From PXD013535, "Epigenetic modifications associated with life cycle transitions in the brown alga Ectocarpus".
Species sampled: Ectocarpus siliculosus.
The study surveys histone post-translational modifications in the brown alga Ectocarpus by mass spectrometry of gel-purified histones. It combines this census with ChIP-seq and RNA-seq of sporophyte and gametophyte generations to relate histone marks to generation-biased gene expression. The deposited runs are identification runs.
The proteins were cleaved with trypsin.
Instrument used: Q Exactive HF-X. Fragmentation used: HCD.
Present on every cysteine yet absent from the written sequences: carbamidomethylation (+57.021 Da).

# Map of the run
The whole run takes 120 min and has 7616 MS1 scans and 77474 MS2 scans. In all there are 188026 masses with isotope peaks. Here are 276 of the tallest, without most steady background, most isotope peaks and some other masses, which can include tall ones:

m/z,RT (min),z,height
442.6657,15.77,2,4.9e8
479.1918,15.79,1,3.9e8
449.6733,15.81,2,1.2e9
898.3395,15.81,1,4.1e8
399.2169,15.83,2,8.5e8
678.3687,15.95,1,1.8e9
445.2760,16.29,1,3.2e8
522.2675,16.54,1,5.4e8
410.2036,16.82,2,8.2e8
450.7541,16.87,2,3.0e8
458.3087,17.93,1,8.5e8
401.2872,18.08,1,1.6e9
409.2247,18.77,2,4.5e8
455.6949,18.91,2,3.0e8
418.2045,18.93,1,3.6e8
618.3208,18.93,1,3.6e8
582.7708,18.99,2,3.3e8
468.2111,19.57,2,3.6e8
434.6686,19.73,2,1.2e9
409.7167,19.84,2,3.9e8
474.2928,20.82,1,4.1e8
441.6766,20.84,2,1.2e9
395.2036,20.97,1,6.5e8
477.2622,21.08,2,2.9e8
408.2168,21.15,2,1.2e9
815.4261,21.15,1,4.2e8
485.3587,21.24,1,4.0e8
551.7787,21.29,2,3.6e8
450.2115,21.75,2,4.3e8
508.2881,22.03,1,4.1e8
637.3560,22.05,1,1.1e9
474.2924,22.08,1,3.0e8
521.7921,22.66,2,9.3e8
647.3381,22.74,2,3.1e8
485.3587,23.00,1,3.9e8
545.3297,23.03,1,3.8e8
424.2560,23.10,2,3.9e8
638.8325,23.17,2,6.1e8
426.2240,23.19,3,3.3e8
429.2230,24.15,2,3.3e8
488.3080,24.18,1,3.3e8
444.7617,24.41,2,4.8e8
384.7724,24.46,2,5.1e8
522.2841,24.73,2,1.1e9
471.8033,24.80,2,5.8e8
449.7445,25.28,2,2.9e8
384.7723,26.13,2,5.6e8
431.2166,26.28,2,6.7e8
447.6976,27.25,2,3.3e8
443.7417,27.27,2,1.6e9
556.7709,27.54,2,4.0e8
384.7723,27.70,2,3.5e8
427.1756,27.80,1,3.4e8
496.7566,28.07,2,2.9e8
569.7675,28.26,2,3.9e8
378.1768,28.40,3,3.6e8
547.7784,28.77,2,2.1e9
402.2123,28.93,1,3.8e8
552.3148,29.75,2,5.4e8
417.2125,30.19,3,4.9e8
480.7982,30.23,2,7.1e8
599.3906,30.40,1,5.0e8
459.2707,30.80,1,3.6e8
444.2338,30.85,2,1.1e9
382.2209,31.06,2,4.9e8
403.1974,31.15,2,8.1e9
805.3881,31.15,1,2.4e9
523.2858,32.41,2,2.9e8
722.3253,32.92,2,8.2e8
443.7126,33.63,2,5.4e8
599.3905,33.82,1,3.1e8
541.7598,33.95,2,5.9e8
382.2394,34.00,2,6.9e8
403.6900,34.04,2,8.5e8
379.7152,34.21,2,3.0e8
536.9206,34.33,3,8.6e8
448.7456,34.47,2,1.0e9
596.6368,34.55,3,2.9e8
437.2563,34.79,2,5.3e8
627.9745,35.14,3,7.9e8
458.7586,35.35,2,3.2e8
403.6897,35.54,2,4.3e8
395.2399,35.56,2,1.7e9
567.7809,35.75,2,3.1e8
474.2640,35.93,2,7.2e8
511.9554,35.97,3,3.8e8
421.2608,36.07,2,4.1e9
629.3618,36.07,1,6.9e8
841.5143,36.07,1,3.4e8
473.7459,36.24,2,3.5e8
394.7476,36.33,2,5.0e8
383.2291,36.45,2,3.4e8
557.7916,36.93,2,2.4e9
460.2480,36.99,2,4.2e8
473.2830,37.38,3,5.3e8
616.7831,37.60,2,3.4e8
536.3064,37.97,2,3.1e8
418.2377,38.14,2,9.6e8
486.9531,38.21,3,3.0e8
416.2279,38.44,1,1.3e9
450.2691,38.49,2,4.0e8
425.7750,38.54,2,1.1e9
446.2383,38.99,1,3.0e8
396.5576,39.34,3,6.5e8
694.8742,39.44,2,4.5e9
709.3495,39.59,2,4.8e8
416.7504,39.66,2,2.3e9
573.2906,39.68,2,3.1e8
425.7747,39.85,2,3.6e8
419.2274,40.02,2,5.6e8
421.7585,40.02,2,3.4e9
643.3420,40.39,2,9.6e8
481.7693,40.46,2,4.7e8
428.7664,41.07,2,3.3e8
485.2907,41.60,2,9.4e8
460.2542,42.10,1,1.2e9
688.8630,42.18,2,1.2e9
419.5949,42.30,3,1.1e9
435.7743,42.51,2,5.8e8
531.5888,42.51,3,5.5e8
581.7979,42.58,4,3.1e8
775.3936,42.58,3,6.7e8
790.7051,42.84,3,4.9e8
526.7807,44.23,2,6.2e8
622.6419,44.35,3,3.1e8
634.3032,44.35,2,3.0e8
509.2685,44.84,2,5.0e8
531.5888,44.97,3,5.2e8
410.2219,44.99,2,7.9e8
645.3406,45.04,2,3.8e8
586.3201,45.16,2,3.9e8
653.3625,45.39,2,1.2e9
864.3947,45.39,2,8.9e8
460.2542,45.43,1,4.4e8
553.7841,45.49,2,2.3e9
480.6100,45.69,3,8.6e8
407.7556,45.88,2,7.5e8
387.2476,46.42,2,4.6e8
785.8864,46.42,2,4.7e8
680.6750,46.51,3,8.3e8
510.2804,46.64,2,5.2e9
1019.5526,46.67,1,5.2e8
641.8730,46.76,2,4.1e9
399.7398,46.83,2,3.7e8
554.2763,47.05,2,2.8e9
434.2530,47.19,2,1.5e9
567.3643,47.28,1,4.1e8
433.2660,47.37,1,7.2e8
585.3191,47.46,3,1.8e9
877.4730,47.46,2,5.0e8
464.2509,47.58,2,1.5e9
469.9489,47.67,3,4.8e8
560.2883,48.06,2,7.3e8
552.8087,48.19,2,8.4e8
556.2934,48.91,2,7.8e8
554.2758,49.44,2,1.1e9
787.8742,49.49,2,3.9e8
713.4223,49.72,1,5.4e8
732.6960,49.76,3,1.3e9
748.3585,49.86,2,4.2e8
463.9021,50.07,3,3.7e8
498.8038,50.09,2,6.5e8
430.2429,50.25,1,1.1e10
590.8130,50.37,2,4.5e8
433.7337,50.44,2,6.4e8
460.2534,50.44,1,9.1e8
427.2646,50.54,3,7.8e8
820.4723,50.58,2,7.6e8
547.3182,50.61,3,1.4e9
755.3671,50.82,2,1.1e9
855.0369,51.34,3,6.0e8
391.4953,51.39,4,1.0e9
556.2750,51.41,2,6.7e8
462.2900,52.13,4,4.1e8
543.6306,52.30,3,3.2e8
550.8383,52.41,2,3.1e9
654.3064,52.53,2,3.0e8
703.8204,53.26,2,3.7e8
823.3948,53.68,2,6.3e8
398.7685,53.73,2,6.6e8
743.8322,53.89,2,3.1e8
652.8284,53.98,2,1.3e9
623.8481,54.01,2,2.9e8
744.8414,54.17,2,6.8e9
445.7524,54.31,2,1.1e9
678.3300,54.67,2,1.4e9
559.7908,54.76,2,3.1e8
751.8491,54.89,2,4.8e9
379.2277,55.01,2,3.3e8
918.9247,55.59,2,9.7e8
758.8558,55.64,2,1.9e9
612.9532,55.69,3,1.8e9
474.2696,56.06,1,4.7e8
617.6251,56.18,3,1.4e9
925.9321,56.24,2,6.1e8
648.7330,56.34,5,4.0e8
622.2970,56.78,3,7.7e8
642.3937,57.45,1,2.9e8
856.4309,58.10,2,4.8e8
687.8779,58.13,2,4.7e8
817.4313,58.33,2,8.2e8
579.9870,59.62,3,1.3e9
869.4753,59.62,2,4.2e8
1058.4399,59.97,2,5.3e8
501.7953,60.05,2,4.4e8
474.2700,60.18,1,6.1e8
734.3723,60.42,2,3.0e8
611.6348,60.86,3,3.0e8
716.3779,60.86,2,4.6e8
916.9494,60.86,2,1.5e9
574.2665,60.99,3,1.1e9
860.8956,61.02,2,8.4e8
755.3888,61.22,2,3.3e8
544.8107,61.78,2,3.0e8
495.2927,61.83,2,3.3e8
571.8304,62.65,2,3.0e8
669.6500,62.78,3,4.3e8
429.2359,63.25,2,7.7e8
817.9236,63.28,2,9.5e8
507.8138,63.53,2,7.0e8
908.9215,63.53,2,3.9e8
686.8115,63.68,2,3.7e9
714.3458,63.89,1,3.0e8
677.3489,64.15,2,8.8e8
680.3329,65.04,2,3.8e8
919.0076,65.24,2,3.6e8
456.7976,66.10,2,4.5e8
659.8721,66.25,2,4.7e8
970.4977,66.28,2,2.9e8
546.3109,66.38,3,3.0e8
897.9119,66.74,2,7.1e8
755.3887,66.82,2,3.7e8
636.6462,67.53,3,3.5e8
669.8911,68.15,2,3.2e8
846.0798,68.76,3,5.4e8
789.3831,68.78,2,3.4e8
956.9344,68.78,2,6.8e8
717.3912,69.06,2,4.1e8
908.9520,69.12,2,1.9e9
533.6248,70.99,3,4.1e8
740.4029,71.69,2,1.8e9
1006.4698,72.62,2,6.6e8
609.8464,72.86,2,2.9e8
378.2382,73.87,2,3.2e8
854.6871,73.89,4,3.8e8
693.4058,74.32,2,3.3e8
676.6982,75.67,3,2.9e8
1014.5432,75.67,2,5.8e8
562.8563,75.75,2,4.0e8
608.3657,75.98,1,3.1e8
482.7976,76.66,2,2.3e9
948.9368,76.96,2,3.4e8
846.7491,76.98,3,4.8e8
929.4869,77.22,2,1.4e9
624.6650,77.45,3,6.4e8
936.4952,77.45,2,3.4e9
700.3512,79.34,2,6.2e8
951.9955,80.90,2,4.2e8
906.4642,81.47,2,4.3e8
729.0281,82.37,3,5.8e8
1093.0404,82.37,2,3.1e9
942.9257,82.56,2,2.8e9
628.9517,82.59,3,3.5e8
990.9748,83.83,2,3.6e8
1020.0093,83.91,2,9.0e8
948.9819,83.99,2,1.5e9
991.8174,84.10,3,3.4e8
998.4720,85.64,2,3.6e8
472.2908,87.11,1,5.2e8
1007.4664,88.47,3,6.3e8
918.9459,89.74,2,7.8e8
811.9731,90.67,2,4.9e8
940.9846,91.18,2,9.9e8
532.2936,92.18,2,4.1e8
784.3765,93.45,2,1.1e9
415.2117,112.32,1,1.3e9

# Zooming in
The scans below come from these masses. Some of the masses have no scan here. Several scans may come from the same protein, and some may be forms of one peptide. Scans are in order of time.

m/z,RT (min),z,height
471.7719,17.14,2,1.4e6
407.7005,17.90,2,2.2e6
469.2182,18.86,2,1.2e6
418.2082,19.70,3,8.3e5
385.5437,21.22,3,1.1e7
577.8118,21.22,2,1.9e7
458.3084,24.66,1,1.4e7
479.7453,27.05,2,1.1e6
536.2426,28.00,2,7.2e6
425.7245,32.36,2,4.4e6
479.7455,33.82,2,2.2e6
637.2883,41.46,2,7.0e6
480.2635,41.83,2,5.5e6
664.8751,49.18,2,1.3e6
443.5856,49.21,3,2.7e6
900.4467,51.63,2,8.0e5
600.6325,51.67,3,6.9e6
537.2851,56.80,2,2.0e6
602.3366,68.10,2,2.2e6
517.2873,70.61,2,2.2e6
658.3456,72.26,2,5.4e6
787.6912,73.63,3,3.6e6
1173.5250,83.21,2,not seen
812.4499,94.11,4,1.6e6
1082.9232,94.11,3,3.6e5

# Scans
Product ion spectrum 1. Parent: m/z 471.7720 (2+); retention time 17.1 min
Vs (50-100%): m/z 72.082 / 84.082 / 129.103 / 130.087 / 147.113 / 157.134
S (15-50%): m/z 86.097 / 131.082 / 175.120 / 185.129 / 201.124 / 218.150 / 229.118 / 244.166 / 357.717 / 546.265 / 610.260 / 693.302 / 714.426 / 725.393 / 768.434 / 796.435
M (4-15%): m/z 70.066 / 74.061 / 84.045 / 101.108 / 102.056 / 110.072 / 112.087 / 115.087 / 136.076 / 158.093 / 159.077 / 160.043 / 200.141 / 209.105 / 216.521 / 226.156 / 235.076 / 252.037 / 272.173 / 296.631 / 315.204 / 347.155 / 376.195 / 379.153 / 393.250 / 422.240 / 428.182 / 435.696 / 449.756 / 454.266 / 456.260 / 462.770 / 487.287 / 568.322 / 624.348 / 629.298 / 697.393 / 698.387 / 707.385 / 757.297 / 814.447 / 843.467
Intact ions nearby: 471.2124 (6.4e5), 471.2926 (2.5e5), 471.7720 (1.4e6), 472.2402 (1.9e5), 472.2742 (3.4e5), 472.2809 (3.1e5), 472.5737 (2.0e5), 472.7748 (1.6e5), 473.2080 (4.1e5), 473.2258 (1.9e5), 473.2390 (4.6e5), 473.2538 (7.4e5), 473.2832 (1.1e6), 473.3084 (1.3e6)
Top hit: VEARPATAK, high
From: Glutathione S-transferase (GST, D7G2C3)
Assigned peaks: P immonium 70.066, V immonium 72.082, T immonium 74.061, E-18 immonium 84.045, K-17 immonium 84.082, K immonium 101.108, E immonium 102.056, R-17 immonium 112.087, y1-18 129.103, y1-17 130.087, y1 147.113, y2-18 200.141, a2 201.124, y2 218.150, b2 229.118, y7^2+ 357.717, y8^2+ 422.240, b4 456.260, prec-18^2+ 462.770, y5 487.287, b6 624.348, y7-17 697.393, b7-18 707.385, y7 714.426, b7 725.393, a8 768.434, b8 796.435, y8 843.467

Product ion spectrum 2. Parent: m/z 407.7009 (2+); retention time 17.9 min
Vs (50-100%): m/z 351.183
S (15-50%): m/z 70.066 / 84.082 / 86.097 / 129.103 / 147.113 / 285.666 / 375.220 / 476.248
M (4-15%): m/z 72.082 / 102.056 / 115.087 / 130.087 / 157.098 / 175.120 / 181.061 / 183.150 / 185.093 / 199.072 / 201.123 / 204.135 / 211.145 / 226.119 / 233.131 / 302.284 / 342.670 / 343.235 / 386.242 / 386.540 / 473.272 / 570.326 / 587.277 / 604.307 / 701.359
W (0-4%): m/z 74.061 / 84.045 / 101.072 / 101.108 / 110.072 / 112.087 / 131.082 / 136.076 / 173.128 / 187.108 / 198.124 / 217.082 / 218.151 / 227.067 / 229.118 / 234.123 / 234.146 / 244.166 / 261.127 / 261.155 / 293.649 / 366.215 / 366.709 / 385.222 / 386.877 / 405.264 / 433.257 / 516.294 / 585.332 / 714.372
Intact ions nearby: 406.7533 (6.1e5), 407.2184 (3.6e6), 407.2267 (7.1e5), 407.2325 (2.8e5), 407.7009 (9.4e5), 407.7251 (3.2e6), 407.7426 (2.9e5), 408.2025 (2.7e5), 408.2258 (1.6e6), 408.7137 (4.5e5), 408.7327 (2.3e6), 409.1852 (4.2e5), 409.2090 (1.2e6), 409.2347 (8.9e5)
Top hit: EDPSPAAK, fairly high
From: Large ribosomal subunit protein uL18 C-terminal eukaryotes domain-containing protein (Esi_0062_0008, D8LR22)
Assigned peaks: P immonium 70.066, E-18 immonium 84.045, K-17 immonium 84.082, K immonium 101.108, a1 102.056, y1-18 129.103, y1-17 130.087, y1 147.113, y2-17 201.123, a2 217.082, y2 218.151, b2-18 227.067, y6^2+ 285.666, y4 386.242, y5 473.272, y6 570.326

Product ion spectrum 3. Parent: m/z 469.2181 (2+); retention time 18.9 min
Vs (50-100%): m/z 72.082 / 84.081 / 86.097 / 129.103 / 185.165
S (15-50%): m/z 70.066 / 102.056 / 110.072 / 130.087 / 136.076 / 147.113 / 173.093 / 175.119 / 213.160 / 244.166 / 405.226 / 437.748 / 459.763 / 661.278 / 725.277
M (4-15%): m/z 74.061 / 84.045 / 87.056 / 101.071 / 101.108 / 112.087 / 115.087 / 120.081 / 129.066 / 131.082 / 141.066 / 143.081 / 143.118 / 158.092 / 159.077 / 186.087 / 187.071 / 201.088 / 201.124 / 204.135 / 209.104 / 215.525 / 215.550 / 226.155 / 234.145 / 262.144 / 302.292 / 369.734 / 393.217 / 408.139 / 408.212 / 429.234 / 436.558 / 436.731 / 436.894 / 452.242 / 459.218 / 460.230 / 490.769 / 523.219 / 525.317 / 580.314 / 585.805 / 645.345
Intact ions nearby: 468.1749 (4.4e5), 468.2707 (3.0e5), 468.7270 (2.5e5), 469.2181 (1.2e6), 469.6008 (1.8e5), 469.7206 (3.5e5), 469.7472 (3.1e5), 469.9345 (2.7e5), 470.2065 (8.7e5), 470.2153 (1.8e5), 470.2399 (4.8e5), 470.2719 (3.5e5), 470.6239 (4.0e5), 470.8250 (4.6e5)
Top hit: VISDNM(+15.99)DK, high
From: Ribosomal protein S17 (Esi_0355_0016, D7FZ53)
Assigned peaks: V immonium 72.082, K-17 immonium 84.081, L/I immonium 86.097, N immonium 87.056, K immonium 101.108, y1-18 129.103, y1-17 130.087, y1 147.113, a2 185.165, b2 213.160, y4-64 459.218, y4 523.219, y6-64 661.278, y6 725.277

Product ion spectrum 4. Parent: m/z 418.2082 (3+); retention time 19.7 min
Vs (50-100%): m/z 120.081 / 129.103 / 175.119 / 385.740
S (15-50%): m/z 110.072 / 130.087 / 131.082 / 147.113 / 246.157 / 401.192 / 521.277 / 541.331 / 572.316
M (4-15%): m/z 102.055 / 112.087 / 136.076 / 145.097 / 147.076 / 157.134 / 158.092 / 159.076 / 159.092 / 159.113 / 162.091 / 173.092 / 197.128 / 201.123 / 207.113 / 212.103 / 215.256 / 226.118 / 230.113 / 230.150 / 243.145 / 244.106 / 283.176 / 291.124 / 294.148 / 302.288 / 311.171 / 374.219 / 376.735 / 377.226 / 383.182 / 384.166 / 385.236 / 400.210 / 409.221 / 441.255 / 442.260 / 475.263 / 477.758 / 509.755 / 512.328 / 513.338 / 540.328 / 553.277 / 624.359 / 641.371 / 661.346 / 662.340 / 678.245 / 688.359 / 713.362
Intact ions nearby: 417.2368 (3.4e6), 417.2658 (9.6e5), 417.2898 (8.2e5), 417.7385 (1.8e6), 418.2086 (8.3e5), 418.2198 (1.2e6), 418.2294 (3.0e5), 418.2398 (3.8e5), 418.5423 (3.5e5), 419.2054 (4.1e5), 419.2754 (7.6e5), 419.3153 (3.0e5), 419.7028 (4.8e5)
Top hit: FSGM(+15.99)NKPTAGAR, high
From: Glutathione S-transferase (GST, D7G2C3)
Assigned peaks: R-17 immonium 112.087, F immonium 120.081, y1-17 158.092, y1 175.119, a2 207.113, int(TAG-18) 212.103, int(TAG) 230.113, y2 246.157, y4 374.219, y5 475.263, y10-64^2+ 477.758, y10^2+ 509.755, y11-64^2+ 521.277, y11^2+ 553.277, y6 572.316

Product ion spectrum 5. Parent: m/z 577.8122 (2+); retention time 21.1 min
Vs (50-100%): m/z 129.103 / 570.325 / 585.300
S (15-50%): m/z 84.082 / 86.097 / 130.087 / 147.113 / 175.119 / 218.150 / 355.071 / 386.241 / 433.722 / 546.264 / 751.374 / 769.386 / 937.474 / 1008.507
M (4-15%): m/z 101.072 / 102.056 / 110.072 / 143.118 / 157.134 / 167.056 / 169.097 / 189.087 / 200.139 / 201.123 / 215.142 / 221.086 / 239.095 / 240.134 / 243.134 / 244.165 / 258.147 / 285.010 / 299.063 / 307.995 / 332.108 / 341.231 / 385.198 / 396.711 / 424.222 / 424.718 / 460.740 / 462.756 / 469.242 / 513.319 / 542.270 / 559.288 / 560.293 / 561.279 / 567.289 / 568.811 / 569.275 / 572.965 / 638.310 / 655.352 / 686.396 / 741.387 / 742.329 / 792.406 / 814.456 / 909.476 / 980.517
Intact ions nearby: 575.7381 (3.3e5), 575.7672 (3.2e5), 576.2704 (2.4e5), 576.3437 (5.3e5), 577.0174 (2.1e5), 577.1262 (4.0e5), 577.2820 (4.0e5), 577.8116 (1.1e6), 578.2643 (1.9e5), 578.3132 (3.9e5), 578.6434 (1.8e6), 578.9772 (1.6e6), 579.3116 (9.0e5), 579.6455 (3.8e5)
Against scan 2, this peptide measures about 340.22 Da heavier. Shared peaks include that scan's y1, y2, y4 and y6.
Top hit: AIREDPSPAAK, high
From: Large ribosomal subunit protein uL18 C-terminal eukaryotes domain-containing protein (Esi_0062_0008, D8LR22)
Assigned peaks: K-17 immonium 84.082, L/I immonium 86.097, E immonium 102.056, y1-18 129.103, y1-17 130.087, y1 147.113, a2 157.134, int(PA) 169.097, y2-18 200.139, y2-17 201.123, y2 218.150, int(PAA) 240.134, b3 341.231, b7^2+ 385.198, y4 386.241, int(PSPAA) 424.222, b8-18^2+ 424.718, b8^2+ 433.722, b9^2+ 469.242, b5-18 567.289, prec-18^2+ 568.811, y6 570.325, b5 585.300, a7 741.387, b7-18 751.374, b7 769.386, a9 909.476, b9 937.474, a10 980.517, b10 1008.507

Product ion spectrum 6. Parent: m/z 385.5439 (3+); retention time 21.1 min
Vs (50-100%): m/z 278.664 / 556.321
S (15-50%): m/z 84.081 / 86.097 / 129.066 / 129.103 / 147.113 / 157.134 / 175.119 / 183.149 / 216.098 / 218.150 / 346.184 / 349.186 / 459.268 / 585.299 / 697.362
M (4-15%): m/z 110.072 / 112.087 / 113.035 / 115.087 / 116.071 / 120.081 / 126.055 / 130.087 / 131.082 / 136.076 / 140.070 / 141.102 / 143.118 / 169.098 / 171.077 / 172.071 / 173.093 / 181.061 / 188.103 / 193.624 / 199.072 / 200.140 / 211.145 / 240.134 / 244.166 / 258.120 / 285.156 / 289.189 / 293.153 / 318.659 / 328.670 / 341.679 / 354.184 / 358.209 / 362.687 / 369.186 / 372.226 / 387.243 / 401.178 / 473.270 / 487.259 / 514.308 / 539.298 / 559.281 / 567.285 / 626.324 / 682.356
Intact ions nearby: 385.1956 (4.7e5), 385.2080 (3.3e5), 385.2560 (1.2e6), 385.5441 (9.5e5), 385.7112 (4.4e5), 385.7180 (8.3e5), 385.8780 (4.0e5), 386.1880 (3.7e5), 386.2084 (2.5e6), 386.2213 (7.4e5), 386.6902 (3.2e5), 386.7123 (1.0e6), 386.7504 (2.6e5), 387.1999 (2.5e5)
The same neutral mass as scan 5, at another charge and at about the same time. Shared peaks include scan 5's b5, y1 and y2.
Top hit: AIREDPSPAAK, high
From: Large ribosomal subunit protein uL18 C-terminal eukaryotes domain-containing protein (Esi_0062_0008, D8LR22)
Assigned peaks: K-17 immonium 84.081, L/I immonium 86.097, R-17 immonium 112.087, y1-18 129.103, y1-17 130.087, y1 147.113, a2 157.134, y4^2+ 193.624, y2-18 200.140, y2 218.150, int(PAA) 240.134, y3 289.189, b5^2+ 293.153, b6^2+ 341.679, int(RED) 401.178, y5 473.270, b5-18 567.285, b5 585.299, b6 682.356

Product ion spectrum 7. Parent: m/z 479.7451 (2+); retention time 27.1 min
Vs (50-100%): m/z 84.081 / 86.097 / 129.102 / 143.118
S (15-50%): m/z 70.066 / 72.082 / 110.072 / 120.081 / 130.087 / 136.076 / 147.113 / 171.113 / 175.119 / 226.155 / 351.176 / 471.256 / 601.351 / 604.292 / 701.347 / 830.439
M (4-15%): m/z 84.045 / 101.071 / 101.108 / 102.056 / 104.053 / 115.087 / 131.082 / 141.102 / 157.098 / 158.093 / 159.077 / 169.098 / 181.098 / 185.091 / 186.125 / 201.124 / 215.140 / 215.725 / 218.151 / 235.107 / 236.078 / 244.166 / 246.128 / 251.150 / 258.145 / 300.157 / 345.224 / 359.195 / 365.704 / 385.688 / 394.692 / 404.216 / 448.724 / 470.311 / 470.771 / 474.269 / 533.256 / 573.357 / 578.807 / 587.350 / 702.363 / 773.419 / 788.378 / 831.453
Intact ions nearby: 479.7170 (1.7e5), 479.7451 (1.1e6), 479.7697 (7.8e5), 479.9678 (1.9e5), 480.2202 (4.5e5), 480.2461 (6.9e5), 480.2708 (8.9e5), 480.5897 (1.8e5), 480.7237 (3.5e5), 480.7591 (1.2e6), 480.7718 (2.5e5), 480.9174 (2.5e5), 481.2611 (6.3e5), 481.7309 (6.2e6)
Top hit: GLSPAEAADK, high
From: Sorbitol dehydrogenase (Esi_0139_0050, D7FK11)
Assigned peaks: P immonium 70.066, E-18 immonium 84.045, K-17 immonium 84.081, L/I immonium 86.097, K immonium 101.108, E immonium 102.056, y1-18 129.102, y1-17 130.087, a2 143.118, y1 147.113, b2 171.113, b3 258.145, y7^2+ 351.176, y8-18^2+ 385.688, y8^2+ 394.692, y4 404.216, y5 533.256, y6 604.292, y7 701.347, y8 788.378

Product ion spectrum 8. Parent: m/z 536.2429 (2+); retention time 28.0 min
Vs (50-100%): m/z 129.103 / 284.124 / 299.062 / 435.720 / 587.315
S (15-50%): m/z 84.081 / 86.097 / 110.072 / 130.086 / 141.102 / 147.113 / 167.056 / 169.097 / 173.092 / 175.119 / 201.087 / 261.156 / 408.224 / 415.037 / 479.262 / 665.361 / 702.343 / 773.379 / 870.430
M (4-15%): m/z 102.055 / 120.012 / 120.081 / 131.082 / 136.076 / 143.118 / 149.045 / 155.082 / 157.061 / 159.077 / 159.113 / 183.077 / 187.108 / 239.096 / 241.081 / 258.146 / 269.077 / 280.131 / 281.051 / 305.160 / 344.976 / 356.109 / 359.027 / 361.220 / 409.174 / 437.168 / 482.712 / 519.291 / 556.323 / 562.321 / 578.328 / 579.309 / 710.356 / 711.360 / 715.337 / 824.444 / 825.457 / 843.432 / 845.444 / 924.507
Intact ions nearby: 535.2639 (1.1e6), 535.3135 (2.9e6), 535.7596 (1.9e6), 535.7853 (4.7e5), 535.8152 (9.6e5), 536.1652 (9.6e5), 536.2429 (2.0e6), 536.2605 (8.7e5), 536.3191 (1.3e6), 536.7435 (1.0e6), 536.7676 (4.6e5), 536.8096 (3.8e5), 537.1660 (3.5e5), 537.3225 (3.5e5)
Top hit: TGSYNLCEK, low
From: Sorbitol dehydrogenase (Esi_0139_0050, D7FK11), if the peptide is right
Assigned peaks: K-17 immonium 84.081, L/I immonium 86.097, E immonium 102.055, y1-18 129.103, y1-17 130.086, a2 131.082, Y immonium 136.076, y1 147.113, b2 159.077, y2-18 258.146, b4 409.174
Probable co-eluting peptide: EAPADPESVR, 2+, precursor 535.76. Ions: y1 175.119, b2 201.087, y3 361.220, y5 587.315, y6 702.343, y7 773.379, y8 870.430

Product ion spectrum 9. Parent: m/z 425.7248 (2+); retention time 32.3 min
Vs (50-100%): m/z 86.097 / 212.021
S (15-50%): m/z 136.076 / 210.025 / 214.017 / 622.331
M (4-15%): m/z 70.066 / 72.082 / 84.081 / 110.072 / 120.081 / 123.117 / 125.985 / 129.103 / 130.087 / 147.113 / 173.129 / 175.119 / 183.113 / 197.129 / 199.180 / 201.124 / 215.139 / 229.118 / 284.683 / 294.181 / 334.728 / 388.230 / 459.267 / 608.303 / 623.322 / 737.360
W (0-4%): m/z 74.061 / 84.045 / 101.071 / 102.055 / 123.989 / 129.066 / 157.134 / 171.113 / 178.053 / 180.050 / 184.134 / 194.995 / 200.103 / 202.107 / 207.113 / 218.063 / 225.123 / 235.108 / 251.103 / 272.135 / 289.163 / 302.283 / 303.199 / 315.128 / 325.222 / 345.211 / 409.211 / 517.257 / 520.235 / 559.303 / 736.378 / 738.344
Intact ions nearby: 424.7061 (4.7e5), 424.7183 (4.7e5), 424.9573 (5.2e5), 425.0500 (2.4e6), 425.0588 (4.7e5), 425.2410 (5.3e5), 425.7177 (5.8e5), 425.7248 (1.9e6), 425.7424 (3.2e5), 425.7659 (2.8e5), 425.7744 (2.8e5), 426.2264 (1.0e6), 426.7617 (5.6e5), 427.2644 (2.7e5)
Top hit: LDYAVNR, high
From: Glutathione S-transferase (GST, D7G2C3)
Assigned peaks: V immonium 72.082, L/I immonium 86.097, Y immonium 136.076, y1 175.119, a2 201.124, b2 229.118, y2-17 272.135, y2 289.163, y3 388.230, y4 459.267, y5 622.331, y6 737.360

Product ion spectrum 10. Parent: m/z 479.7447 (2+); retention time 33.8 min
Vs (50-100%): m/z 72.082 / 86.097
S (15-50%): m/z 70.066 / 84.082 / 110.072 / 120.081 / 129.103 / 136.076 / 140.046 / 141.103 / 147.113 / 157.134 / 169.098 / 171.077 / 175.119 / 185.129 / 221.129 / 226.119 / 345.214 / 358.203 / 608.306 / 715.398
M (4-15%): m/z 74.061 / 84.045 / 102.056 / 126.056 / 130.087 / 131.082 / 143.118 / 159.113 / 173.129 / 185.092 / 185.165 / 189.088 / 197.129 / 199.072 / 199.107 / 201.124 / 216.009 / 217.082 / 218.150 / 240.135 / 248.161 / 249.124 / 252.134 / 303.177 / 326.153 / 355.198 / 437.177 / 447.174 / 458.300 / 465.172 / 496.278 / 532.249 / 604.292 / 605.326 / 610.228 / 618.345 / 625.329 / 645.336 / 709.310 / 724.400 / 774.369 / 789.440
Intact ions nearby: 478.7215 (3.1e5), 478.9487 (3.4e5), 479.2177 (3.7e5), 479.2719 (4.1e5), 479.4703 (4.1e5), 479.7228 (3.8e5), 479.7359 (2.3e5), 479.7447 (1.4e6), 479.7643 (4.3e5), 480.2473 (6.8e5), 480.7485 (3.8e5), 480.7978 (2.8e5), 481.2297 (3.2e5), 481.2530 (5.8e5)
Top hit: GLSPAEAADK, low
From: Sorbitol dehydrogenase (Esi_0139_0050, D7FK11), if the peptide is right
Assigned peaks: P immonium 70.066, E-18 immonium 84.045, K-17 immonium 84.082, L/I immonium 86.097, E immonium 102.056, y1-18 129.103, y1-17 130.087, a2 143.118, y1 147.113, b3-18 240.135, b4 355.198, y6 604.292, b7-18 608.306

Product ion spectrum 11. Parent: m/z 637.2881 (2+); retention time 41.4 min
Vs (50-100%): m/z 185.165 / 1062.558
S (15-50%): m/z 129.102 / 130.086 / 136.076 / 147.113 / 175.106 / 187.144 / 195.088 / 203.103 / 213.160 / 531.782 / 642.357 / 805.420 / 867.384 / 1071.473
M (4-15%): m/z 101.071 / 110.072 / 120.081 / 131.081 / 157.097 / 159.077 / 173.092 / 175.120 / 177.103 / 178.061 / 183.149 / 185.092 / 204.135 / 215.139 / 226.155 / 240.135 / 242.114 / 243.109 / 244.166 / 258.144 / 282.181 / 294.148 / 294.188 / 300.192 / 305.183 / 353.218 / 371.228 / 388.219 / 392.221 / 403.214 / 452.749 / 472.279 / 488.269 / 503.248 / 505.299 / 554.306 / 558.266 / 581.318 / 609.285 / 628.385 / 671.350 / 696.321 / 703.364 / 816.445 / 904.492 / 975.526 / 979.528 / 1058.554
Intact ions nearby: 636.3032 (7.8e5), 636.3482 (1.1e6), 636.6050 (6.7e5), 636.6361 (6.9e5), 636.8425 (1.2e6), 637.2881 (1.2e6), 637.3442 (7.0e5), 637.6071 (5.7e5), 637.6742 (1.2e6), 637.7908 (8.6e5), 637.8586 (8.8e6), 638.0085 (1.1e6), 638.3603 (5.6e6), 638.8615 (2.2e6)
Top hit: TTGFGNSAEDFK, fairly high
From: Thioredoxin domain-containing protein (Esi_0105_0025, D7FH47)
Assigned peaks: F immonium 120.081, y1-18 129.102, y1-17 130.086, y1 147.113, a2 175.106, b2-18 185.092, b2 203.103, b3-18 242.114, y5 609.285, y6 696.321, y8 867.384, y10 1071.473
Probable co-eluting peptide: LVSAVYHLSTGK, 2+, precursor 637.86. Ions: y2 204.135, b2 213.160, b3 300.192, y3 305.183, b4 371.228, y5 505.299, y6 642.357, y7 805.420, y8 904.492, y9 975.526, y10 1062.558

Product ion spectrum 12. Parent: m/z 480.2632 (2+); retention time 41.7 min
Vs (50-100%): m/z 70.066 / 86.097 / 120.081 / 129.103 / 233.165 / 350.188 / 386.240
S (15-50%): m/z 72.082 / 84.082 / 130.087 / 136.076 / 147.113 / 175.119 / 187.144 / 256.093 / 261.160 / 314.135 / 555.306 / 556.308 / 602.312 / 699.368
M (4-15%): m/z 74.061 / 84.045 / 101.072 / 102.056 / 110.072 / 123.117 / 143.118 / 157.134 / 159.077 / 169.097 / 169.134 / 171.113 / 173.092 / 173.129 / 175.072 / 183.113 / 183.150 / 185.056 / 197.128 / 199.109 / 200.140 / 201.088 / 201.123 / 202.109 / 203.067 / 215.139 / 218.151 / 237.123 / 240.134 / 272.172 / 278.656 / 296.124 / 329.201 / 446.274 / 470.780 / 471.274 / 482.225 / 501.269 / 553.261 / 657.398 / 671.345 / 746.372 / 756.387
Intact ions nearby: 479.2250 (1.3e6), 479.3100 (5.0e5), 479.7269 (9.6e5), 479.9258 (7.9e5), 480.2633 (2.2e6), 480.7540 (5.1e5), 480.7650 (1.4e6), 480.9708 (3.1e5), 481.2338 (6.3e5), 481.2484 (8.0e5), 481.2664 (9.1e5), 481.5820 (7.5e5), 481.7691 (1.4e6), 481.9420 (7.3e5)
Top hit: FLPTDPAAK, high
From: Glutathione S-transferase (GST, D7G2C3)
Assigned peaks: P immonium 70.066, T immonium 74.061, K-17 immonium 84.082, L/I immonium 86.097, F immonium 120.081, y1-18 129.103, y1-17 130.087, y1 147.113, int(PA) 169.097, int(PT-28) 171.113, int(PT) 199.109, y2-18 200.140, y2-17 201.123, y2 218.151, a2 233.165, int(PAA) 240.134, b2 261.160, int(PTD-18) 296.124, int(PTD) 314.135, y7^2+ 350.188, y4 386.240, int(PTDPA) 482.225, y5 501.269, int(PTDPAA) 553.261, y6 602.312, b6 671.345, y7 699.368

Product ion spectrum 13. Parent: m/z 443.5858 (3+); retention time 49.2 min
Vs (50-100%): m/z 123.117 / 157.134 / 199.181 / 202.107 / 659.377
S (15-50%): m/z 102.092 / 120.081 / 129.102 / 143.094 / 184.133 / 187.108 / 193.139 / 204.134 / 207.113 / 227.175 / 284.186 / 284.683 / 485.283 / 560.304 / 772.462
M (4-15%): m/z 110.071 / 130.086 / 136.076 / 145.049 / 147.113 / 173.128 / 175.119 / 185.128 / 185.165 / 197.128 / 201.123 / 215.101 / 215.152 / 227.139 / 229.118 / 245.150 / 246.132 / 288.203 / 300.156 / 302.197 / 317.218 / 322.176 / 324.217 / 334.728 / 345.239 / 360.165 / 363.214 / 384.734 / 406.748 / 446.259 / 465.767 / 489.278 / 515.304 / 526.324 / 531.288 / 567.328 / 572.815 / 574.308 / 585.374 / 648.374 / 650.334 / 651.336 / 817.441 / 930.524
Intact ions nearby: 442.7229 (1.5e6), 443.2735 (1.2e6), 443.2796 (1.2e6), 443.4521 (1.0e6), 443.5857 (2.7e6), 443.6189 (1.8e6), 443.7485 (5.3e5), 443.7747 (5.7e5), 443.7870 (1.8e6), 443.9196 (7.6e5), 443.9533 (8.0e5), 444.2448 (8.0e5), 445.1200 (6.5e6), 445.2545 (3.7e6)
Top hit: ALDVLDKQLEGK, high
From: Glutathione S-transferase (GST, D7G2C3)
Assigned peaks: y1-18 129.102, y1-17 130.086, y1 147.113, a2 157.134, b2 185.128, y2-17 187.108, y2 204.134, b3 300.156, y4 446.259, y8^2+ 465.767, y9^2+ 515.304, y10^2+ 572.815, y7 817.441, y8 930.524
Probable co-eluting peptide: LLVGADGLK, 2+, precursor 443.27. Ions: b2 227.175, y3 317.218, y6 560.304, y7 659.377, y8 772.462

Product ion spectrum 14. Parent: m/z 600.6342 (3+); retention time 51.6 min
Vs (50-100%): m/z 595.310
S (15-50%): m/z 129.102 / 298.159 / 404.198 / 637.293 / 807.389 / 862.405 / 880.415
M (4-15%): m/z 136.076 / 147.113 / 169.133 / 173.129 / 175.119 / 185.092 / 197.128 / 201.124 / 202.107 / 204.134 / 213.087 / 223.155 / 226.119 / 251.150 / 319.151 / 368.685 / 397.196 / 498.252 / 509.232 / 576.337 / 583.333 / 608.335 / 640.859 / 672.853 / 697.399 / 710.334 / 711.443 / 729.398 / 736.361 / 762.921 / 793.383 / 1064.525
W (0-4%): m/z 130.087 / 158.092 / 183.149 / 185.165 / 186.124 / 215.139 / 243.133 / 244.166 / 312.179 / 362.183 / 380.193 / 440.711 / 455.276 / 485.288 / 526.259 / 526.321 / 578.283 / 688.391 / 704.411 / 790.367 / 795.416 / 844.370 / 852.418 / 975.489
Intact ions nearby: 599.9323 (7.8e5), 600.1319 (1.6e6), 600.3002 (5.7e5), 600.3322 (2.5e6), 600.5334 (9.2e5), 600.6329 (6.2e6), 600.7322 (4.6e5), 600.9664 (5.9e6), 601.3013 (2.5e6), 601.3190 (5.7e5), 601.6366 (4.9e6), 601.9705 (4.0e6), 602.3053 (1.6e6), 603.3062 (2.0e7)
Top hit: HIEEQVGSIPDPWHR, high
From: Thioredoxin domain-containing protein (Esi_0105_0025, D7FH47)
Assigned peaks: y1-17 158.092, int(SI-28) 173.129, y1 175.119, int(PD-28) 185.092, int(SI) 201.124, int(PD) 213.087, int(IE-28) 215.139, a2 223.155, int(IE) 243.133, b2 251.150, y4^2+ 298.159, y2 312.179, b5^2+ 319.151, b3-18 362.183, b6^2+ 368.685, b3 380.193, b7^2+ 397.196, y6^2+ 404.198, b8^2+ 440.711, y3 498.252, b4 509.232, y4-17 578.283, y4 595.310, b5 637.293, y5 710.334, b6 736.361, y6-17 790.367, b7 793.383, y6 807.389, a8 852.418, b8-18 862.405, b8 880.415, b9-18 975.489, y9 1064.525

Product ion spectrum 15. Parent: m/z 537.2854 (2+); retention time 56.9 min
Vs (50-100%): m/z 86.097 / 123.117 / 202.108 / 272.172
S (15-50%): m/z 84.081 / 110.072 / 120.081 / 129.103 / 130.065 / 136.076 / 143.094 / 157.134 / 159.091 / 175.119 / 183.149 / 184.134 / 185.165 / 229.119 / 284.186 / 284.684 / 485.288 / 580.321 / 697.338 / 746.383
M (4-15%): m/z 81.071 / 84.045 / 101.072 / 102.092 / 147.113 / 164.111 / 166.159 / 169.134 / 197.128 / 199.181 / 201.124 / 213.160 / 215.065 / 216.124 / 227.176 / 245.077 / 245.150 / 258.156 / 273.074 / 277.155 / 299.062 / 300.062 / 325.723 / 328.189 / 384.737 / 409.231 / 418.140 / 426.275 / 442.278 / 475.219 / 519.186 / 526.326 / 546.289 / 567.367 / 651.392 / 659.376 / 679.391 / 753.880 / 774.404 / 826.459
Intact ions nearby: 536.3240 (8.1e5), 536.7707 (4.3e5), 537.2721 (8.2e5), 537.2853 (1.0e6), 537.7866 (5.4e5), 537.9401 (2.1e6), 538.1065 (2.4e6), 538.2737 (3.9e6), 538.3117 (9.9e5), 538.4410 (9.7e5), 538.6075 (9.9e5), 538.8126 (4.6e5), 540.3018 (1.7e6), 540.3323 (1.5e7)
Top hit: LDVPVYDPR, fairly high
From: Ferredoxin (Esi_0044_0103, D8LNE9)
Assigned peaks: L/I immonium 86.097, Y immonium 136.076, y1 175.119, a2 201.124, b2 229.119, y2 272.172, b3 328.189, int(PVYD) 475.219, y6 746.383

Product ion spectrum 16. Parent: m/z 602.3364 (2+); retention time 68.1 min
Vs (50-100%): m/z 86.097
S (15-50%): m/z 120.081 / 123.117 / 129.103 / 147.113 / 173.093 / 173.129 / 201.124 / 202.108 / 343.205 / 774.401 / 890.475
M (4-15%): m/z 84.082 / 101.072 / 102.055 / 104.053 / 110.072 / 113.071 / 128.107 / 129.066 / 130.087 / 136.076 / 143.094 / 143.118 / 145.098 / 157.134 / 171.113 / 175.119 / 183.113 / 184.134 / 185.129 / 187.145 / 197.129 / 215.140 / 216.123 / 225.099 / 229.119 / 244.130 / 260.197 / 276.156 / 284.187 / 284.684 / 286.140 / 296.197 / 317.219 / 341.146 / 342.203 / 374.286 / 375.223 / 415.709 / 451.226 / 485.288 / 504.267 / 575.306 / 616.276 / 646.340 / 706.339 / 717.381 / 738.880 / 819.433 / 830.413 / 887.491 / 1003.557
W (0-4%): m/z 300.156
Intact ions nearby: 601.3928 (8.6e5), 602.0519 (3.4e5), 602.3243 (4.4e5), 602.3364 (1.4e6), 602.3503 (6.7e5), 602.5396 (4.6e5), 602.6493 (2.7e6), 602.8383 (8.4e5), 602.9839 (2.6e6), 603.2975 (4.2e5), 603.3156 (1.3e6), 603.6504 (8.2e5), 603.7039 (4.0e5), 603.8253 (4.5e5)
Top hit: VTIALEEMGLK, high
From: Glutathione S-transferase (GST, D7G2C3)
Assigned peaks: K-17 immonium 84.082, L/I immonium 86.097, E immonium 102.055, M immonium 104.053, y1-18 129.103, y1-17 130.087, y1 147.113, a2 173.129, b2-18 183.113, b2 201.124, y2 260.197, b3-18 296.197, y3 317.219, y6 706.339, y7 819.433, y8 890.475, y9 1003.557
Probable co-eluting peptide: TAAAM(+15.99)ATLTALGAAAEVEK, 3+, precursor 602.65. Ions: b2 173.093, b3 244.130, y2 276.156, y3 375.223, y4 504.267, y5 575.306, y6 646.340, y7 717.381, y8 774.401, y9 887.491

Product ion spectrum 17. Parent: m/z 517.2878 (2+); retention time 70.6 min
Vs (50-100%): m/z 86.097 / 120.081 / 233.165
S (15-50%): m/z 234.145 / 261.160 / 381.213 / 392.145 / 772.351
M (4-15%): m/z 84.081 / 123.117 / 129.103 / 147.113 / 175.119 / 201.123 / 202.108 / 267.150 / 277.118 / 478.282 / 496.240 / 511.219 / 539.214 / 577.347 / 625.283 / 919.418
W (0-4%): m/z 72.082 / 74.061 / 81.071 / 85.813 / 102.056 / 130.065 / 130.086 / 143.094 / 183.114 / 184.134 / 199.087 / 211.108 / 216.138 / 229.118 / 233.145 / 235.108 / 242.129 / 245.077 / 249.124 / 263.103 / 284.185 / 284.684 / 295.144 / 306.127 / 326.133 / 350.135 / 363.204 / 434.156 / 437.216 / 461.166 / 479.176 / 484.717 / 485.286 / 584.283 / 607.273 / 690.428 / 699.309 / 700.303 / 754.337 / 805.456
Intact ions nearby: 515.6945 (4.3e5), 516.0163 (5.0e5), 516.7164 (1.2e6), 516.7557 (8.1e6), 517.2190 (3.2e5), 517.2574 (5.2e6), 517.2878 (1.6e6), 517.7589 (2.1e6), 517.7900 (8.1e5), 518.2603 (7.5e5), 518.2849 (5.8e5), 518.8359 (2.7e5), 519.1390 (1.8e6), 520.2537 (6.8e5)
Top hit: EVDLVGVFR, high
From: Sorbitol dehydrogenase (Esi_0139_0050, D7FK11)
Assigned peaks: V immonium 72.082, L/I immonium 86.097, a1 102.056, F immonium 120.081, y1 175.119, a2 201.123, b2-18 211.108, b2 229.118, b3-18 326.133, y4 478.282, y5 577.347, y6 690.428, y7 805.456
Probable co-eluting peptide: LFFEDFSK, 2+, precursor 516.76. Ions: y1 147.113, y2 234.145, b2 261.160, y3 381.213, y4 496.240, y5 625.283, y6 772.351, y7 919.418

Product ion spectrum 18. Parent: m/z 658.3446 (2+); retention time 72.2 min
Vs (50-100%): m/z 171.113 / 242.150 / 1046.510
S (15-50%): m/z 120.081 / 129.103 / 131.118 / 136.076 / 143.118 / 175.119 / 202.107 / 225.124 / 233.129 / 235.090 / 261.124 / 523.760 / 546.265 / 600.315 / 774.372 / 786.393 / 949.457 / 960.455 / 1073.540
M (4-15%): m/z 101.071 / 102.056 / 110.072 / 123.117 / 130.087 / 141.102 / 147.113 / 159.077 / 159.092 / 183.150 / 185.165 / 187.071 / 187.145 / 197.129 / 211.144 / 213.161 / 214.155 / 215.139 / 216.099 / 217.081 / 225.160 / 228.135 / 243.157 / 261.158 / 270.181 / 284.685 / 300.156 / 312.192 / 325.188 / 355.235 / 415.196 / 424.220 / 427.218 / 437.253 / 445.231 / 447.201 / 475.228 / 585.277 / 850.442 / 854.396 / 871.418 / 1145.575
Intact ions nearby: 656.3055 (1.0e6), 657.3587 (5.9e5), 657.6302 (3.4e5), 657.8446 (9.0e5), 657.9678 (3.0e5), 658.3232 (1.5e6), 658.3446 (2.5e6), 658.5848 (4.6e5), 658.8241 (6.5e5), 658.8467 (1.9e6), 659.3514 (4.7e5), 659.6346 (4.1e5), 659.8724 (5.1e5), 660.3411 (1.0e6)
Top hit: VAVPYWYYVR, high
From: Ribosomal protein S17 (Esi_0355_0016, D7FZ53)
Assigned peaks: Y immonium 136.076, a2 143.118, W immonium 159.092, b2 171.113, y1 175.119, b3 270.181, y3 437.253, int(PYW) 447.201, y6^2+ 475.228, y7^2+ 523.760, y4 600.315, y5 786.393, y6 949.457, y7 1046.510, y8 1145.575

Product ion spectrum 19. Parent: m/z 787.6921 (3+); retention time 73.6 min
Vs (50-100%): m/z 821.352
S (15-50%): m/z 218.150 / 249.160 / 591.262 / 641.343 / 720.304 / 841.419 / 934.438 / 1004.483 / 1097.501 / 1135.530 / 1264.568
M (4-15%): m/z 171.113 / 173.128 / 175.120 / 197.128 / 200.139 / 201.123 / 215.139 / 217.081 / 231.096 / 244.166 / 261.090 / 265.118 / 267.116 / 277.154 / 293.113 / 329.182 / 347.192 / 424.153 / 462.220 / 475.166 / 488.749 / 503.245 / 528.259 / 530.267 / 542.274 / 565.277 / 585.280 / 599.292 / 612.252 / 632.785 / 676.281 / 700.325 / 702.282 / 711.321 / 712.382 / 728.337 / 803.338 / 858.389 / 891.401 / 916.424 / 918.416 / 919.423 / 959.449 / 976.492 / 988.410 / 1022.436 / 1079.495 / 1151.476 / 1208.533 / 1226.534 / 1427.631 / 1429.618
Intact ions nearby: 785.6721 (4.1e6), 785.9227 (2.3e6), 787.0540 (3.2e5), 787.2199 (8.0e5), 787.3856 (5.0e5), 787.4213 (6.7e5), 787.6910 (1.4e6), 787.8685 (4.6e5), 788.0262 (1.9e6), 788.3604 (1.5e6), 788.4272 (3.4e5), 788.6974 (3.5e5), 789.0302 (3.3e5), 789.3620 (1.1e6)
Top hit: IYGAHVAEYMEYLTEEDEAK, high
From: Large ribosomal subunit protein uL18 C-terminal eukaryotes domain-containing protein (Esi_0062_0008, D8LR22)
Assigned peaks: int(VA) 171.113, int(LT-18) 197.128, y2-18 200.139, y2-17 201.123, int(LT) 215.139, y2 218.150, int(TE) 231.096, a2 249.160, int(ME) 261.090, int(EY-28) 265.118, b2 277.154, int(EY) 293.113, y3-18 329.182, y3 347.192, int(EYM) 424.153, y4 462.220, int(TEED) 475.166, b5 542.274, y5 591.262, b11^2+ 632.785, b6 641.343, b7 712.382, y6 720.304, y7-18 803.338, y7 821.352, b8 841.419, y8-18 916.424, y8 934.438, a9 976.492, b9 1004.483, y9-18 1079.495, y9 1097.501, b10 1135.530, y10-18 1208.533, y10 1226.534, b11 1264.568, b12 1427.631

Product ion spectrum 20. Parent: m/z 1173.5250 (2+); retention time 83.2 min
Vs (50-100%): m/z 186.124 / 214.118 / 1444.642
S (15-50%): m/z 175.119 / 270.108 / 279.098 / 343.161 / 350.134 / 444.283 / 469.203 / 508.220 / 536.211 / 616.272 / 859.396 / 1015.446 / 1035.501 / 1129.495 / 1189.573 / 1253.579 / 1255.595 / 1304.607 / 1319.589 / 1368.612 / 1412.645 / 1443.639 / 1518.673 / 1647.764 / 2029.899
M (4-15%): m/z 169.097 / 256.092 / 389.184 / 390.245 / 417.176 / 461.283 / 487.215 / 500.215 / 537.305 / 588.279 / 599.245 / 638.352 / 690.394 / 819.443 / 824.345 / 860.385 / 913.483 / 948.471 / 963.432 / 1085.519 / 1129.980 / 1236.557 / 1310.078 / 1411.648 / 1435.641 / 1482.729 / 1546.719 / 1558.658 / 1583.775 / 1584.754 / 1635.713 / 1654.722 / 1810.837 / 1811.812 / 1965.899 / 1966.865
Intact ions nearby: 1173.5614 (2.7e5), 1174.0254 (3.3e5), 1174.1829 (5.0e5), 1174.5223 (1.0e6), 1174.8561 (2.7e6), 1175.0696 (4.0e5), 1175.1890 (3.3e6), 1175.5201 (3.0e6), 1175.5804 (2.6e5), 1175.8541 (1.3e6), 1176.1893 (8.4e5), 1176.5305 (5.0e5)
Top hit: YDAWYTNIM(+15.99)SGDQFTSGFVK, high
From: Glutathione S-transferase (GST, D7G2C3)
Assigned peaks: b2 279.098, b3 350.134, a4 508.220, b4 536.211, y5 537.305, y6 638.352, y8 913.483, y10 1085.519, y12-64 1255.595, y12 1319.589, y14-64 1482.729, y14 1546.719, y15-64 1583.775, y15 1647.764, y16 1810.837
Probable co-eluting peptide: NVEGSFPGDFTLGGNPFGSSWDAM(+15.99)SEETQASKR, 3+, precursor 1174.52. Ions: y1 175.119, b2 214.118, b3 343.161, y3 390.245, y4 461.283, b5 487.215, y6 690.394, y8 948.471, y9 1035.501, y11 1253.579, y12 1368.612, y18 2029.899

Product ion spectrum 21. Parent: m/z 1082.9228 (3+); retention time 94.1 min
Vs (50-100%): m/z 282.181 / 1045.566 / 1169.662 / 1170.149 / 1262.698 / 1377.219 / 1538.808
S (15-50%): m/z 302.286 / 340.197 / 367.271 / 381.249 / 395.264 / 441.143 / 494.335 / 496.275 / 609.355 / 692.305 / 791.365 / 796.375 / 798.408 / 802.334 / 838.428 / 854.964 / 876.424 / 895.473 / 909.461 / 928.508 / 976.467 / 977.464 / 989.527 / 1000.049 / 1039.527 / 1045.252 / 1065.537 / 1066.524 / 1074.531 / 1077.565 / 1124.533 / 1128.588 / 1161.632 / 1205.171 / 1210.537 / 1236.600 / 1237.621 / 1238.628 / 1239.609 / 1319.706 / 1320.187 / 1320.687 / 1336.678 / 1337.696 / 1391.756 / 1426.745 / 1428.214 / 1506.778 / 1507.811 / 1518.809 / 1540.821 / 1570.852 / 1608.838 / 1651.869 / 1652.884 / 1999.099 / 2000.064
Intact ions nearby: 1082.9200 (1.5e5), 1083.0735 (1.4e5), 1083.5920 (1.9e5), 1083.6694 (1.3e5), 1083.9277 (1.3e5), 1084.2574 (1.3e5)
Top hit: IPALVDNDAPGGKPLHLFETGNILLYLAER, fairly high
From: Glutathione S-transferase (GST, D7G2C3)
Assigned peaks: b3 282.181, int(PGGK) 340.197, a4 367.271, int(PALV) 381.249, b4 395.264, b5 494.335, int(PALVD) 496.275, b6 609.355, b8 838.428, b17^2+ 854.964, b9 909.461, b18^2+ 928.508, y17^2+ 1000.049, y21^2+ 1169.662, y22^2+ 1205.171, y11 1262.698, y24^2+ 1319.706, y25^2+ 1377.219, y12 1391.756, y26^2+ 1426.745, y28^2+ 1518.809, y13 1538.808, y17 1999.099

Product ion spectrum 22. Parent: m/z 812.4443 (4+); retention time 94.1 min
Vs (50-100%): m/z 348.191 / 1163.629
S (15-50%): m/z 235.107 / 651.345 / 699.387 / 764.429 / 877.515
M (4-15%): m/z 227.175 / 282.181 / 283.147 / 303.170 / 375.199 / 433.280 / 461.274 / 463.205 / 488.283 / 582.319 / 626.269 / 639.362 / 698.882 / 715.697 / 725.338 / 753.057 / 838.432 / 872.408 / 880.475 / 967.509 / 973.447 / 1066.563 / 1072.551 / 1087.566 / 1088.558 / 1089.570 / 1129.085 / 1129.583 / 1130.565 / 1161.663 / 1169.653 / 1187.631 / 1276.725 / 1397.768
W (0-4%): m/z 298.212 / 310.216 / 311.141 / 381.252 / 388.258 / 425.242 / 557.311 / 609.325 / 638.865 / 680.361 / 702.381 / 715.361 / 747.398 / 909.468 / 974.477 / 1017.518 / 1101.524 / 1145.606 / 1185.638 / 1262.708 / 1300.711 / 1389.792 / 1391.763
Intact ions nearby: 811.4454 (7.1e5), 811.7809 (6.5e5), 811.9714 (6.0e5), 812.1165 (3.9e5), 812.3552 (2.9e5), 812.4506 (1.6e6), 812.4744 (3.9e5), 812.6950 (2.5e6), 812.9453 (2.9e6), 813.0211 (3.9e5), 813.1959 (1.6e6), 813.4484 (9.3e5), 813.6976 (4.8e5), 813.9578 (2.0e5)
Same neutral mass as scan 21, at another charge and at about the same time. Shared peaks include scan 21's b3, b8, b9, y11, y12 and y21^2+.
Top hit: IPALVDNDAPGGKPLHLFETGNILLYLAER, fairly high
From: Glutathione S-transferase (GST, D7G2C3)
Assigned peaks: b3 282.181, int(YLA) 348.191, y3 375.199, int(PALV) 381.252, int(LYLA) 461.274, y4 488.283, y5 651.345, y6-17 747.398, b22^3+ 753.057, y6 764.429, b8 838.432, y7 877.515, b9 909.468, b22^2+ 1129.085, b22^2+ isotope 1129.583, y10 1161.663, y21^2+ 1169.653, y11 1262.708, y12 1391.763

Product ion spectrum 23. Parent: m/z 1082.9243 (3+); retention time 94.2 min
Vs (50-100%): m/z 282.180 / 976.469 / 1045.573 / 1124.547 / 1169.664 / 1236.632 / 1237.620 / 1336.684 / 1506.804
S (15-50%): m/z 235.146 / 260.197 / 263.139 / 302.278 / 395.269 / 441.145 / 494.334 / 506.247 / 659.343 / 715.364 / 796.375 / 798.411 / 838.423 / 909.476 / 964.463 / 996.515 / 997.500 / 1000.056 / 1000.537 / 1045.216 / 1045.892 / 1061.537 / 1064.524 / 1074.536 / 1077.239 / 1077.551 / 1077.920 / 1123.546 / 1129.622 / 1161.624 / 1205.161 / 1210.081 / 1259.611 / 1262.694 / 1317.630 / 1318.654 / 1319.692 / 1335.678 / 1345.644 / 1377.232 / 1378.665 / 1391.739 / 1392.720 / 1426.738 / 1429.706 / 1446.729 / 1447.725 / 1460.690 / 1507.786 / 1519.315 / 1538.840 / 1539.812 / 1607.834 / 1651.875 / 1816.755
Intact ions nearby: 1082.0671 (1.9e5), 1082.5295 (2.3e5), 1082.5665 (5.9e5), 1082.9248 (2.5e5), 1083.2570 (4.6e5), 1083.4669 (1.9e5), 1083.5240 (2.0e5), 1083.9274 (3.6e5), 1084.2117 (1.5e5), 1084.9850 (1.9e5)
The same neutral mass as scan 22, at another charge and at about the same time. Shared peaks include that scan's b3, b8, b9, y11, y12 and y21^2+.
Top hit: IPALVDNDAPGGKPLHLFETGNILLYLAER, fairly high
From: Glutathione S-transferase (GST, D7G2C3)
Assigned peaks: b3 282.180, b4 395.269, b5 494.334, b16^2+ 798.411, b8 838.423, b9 909.476, y17^2+ 1000.056, y29^3+ 1045.216, prec-17^3+ 1077.239, y21^2+ 1169.664, y22^2+ 1205.161, y11 1262.694, y24^2+ 1319.692, y25^2+ 1377.232, y12 1391.739, y26^2+ 1426.738, y13 1538.840, y14 1651.875

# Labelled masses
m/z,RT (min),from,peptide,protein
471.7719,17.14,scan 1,VEARPATAK,GST
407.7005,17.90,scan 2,EDPSPAAK,Large ribosomal subunit protein uL18 C-terminal eukaryotes domain-containing protein (D8LR22)
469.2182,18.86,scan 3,VISDNM(+15.99)DK,Ribosomal protein S17 (D7FZ53)
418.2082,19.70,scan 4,FSGM(+15.99)NKPTAGAR,GST
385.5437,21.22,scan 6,AIREDPSPAAK,Large ribosomal subunit protein uL18 C-terminal eukaryotes domain-containing protein (D8LR22)
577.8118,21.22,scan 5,AIREDPSPAAK,Large ribosomal subunit protein uL18 C-terminal eukaryotes domain-containing protein (D8LR22)
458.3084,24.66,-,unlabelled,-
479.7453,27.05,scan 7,GLSPAEAADK,Sorbitol dehydrogenase (D7FK11)
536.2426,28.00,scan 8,TGSYNLCEK (only a guess),"Sorbitol dehydrogenase (D7FK11), if the peptide is right"
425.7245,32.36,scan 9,LDYAVNR,GST
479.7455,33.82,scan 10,GLSPAEAADK (uncertain),"Sorbitol dehydrogenase (D7FK11), if the peptide is right"
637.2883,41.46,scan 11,TTGFGNSAEDFK,Thioredoxin domain-containing protein (D7FH47)
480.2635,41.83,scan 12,FLPTDPAAK,GST
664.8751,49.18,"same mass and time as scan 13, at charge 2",ALDVLDKQLEGK,GST
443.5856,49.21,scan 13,ALDVLDKQLEGK,GST
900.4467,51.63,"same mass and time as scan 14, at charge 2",HIEEQVGSIPDPWHR,Thioredoxin domain-containing protein (D7FH47)
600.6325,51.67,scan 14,HIEEQVGSIPDPWHR,Thioredoxin domain-containing protein (D7FH47)
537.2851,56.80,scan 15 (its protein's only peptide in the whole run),LDVPVYDPR,Ferredoxin (D8LNE9) (rests on one peptide)
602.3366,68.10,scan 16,VTIALEEMGLK,GST
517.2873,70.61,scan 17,EVDLVGVFR,Sorbitol dehydrogenase (D7FK11)
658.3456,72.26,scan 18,VAVPYWYYVR,Ribosomal protein S17 (D7FZ53)
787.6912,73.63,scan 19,IYGAHVAEYMEYLTEEDEAK,Large ribosomal subunit protein uL18 C-terminal eukaryotes domain-containing protein (D8LR22)
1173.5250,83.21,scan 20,YDAWYTNIM(+15.99)SGDQFTSGFVK,GST
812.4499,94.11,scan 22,IPALVDNDAPGGKPLHLFETGNILLYLAER,GST
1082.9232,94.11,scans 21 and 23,IPALVDNDAPGGKPLHLFETGNILLYLAER,GST

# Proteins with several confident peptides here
- Scans 1, 4, 9, 12, 13, 16, 20, 21, 22 and 23: 8 peptides of Glutathione S-transferase (GST, D7G2C3). These scans cover residues 46-57, 82-112, 119-148, 152-160, 191-197, 205-216 and 263-271 of its 290 residues.
- Scans 2, 5, 6 and 19: 3 peptides of Large ribosomal subunit protein uL18 C-terminal eukaryotes domain-containing protein (Esi_0062_0008, D8LR22). These scans cover residues 229-248 and 276-286 of its 326 residues.
- Scans 3 and 18: 2 peptides of Ribosomal protein S17 (Esi_0355_0016, D7FZ53). These scans cover residues 148-155 and 159-168 of its 224 residues.
- Scans 7 and 17: 2 peptides of Sorbitol dehydrogenase (Esi_0139_0050, D7FK11). These scans cover residues 229-238 and 294-302 of its 372 residues. Scans 8 and 10 may belong here too.
- Scans 11 and 14: 2 peptides of Thioredoxin domain-containing protein (Esi_0105_0025, D7FH47). These scans cover residues 102-113 and 207-221 of its 246 residues.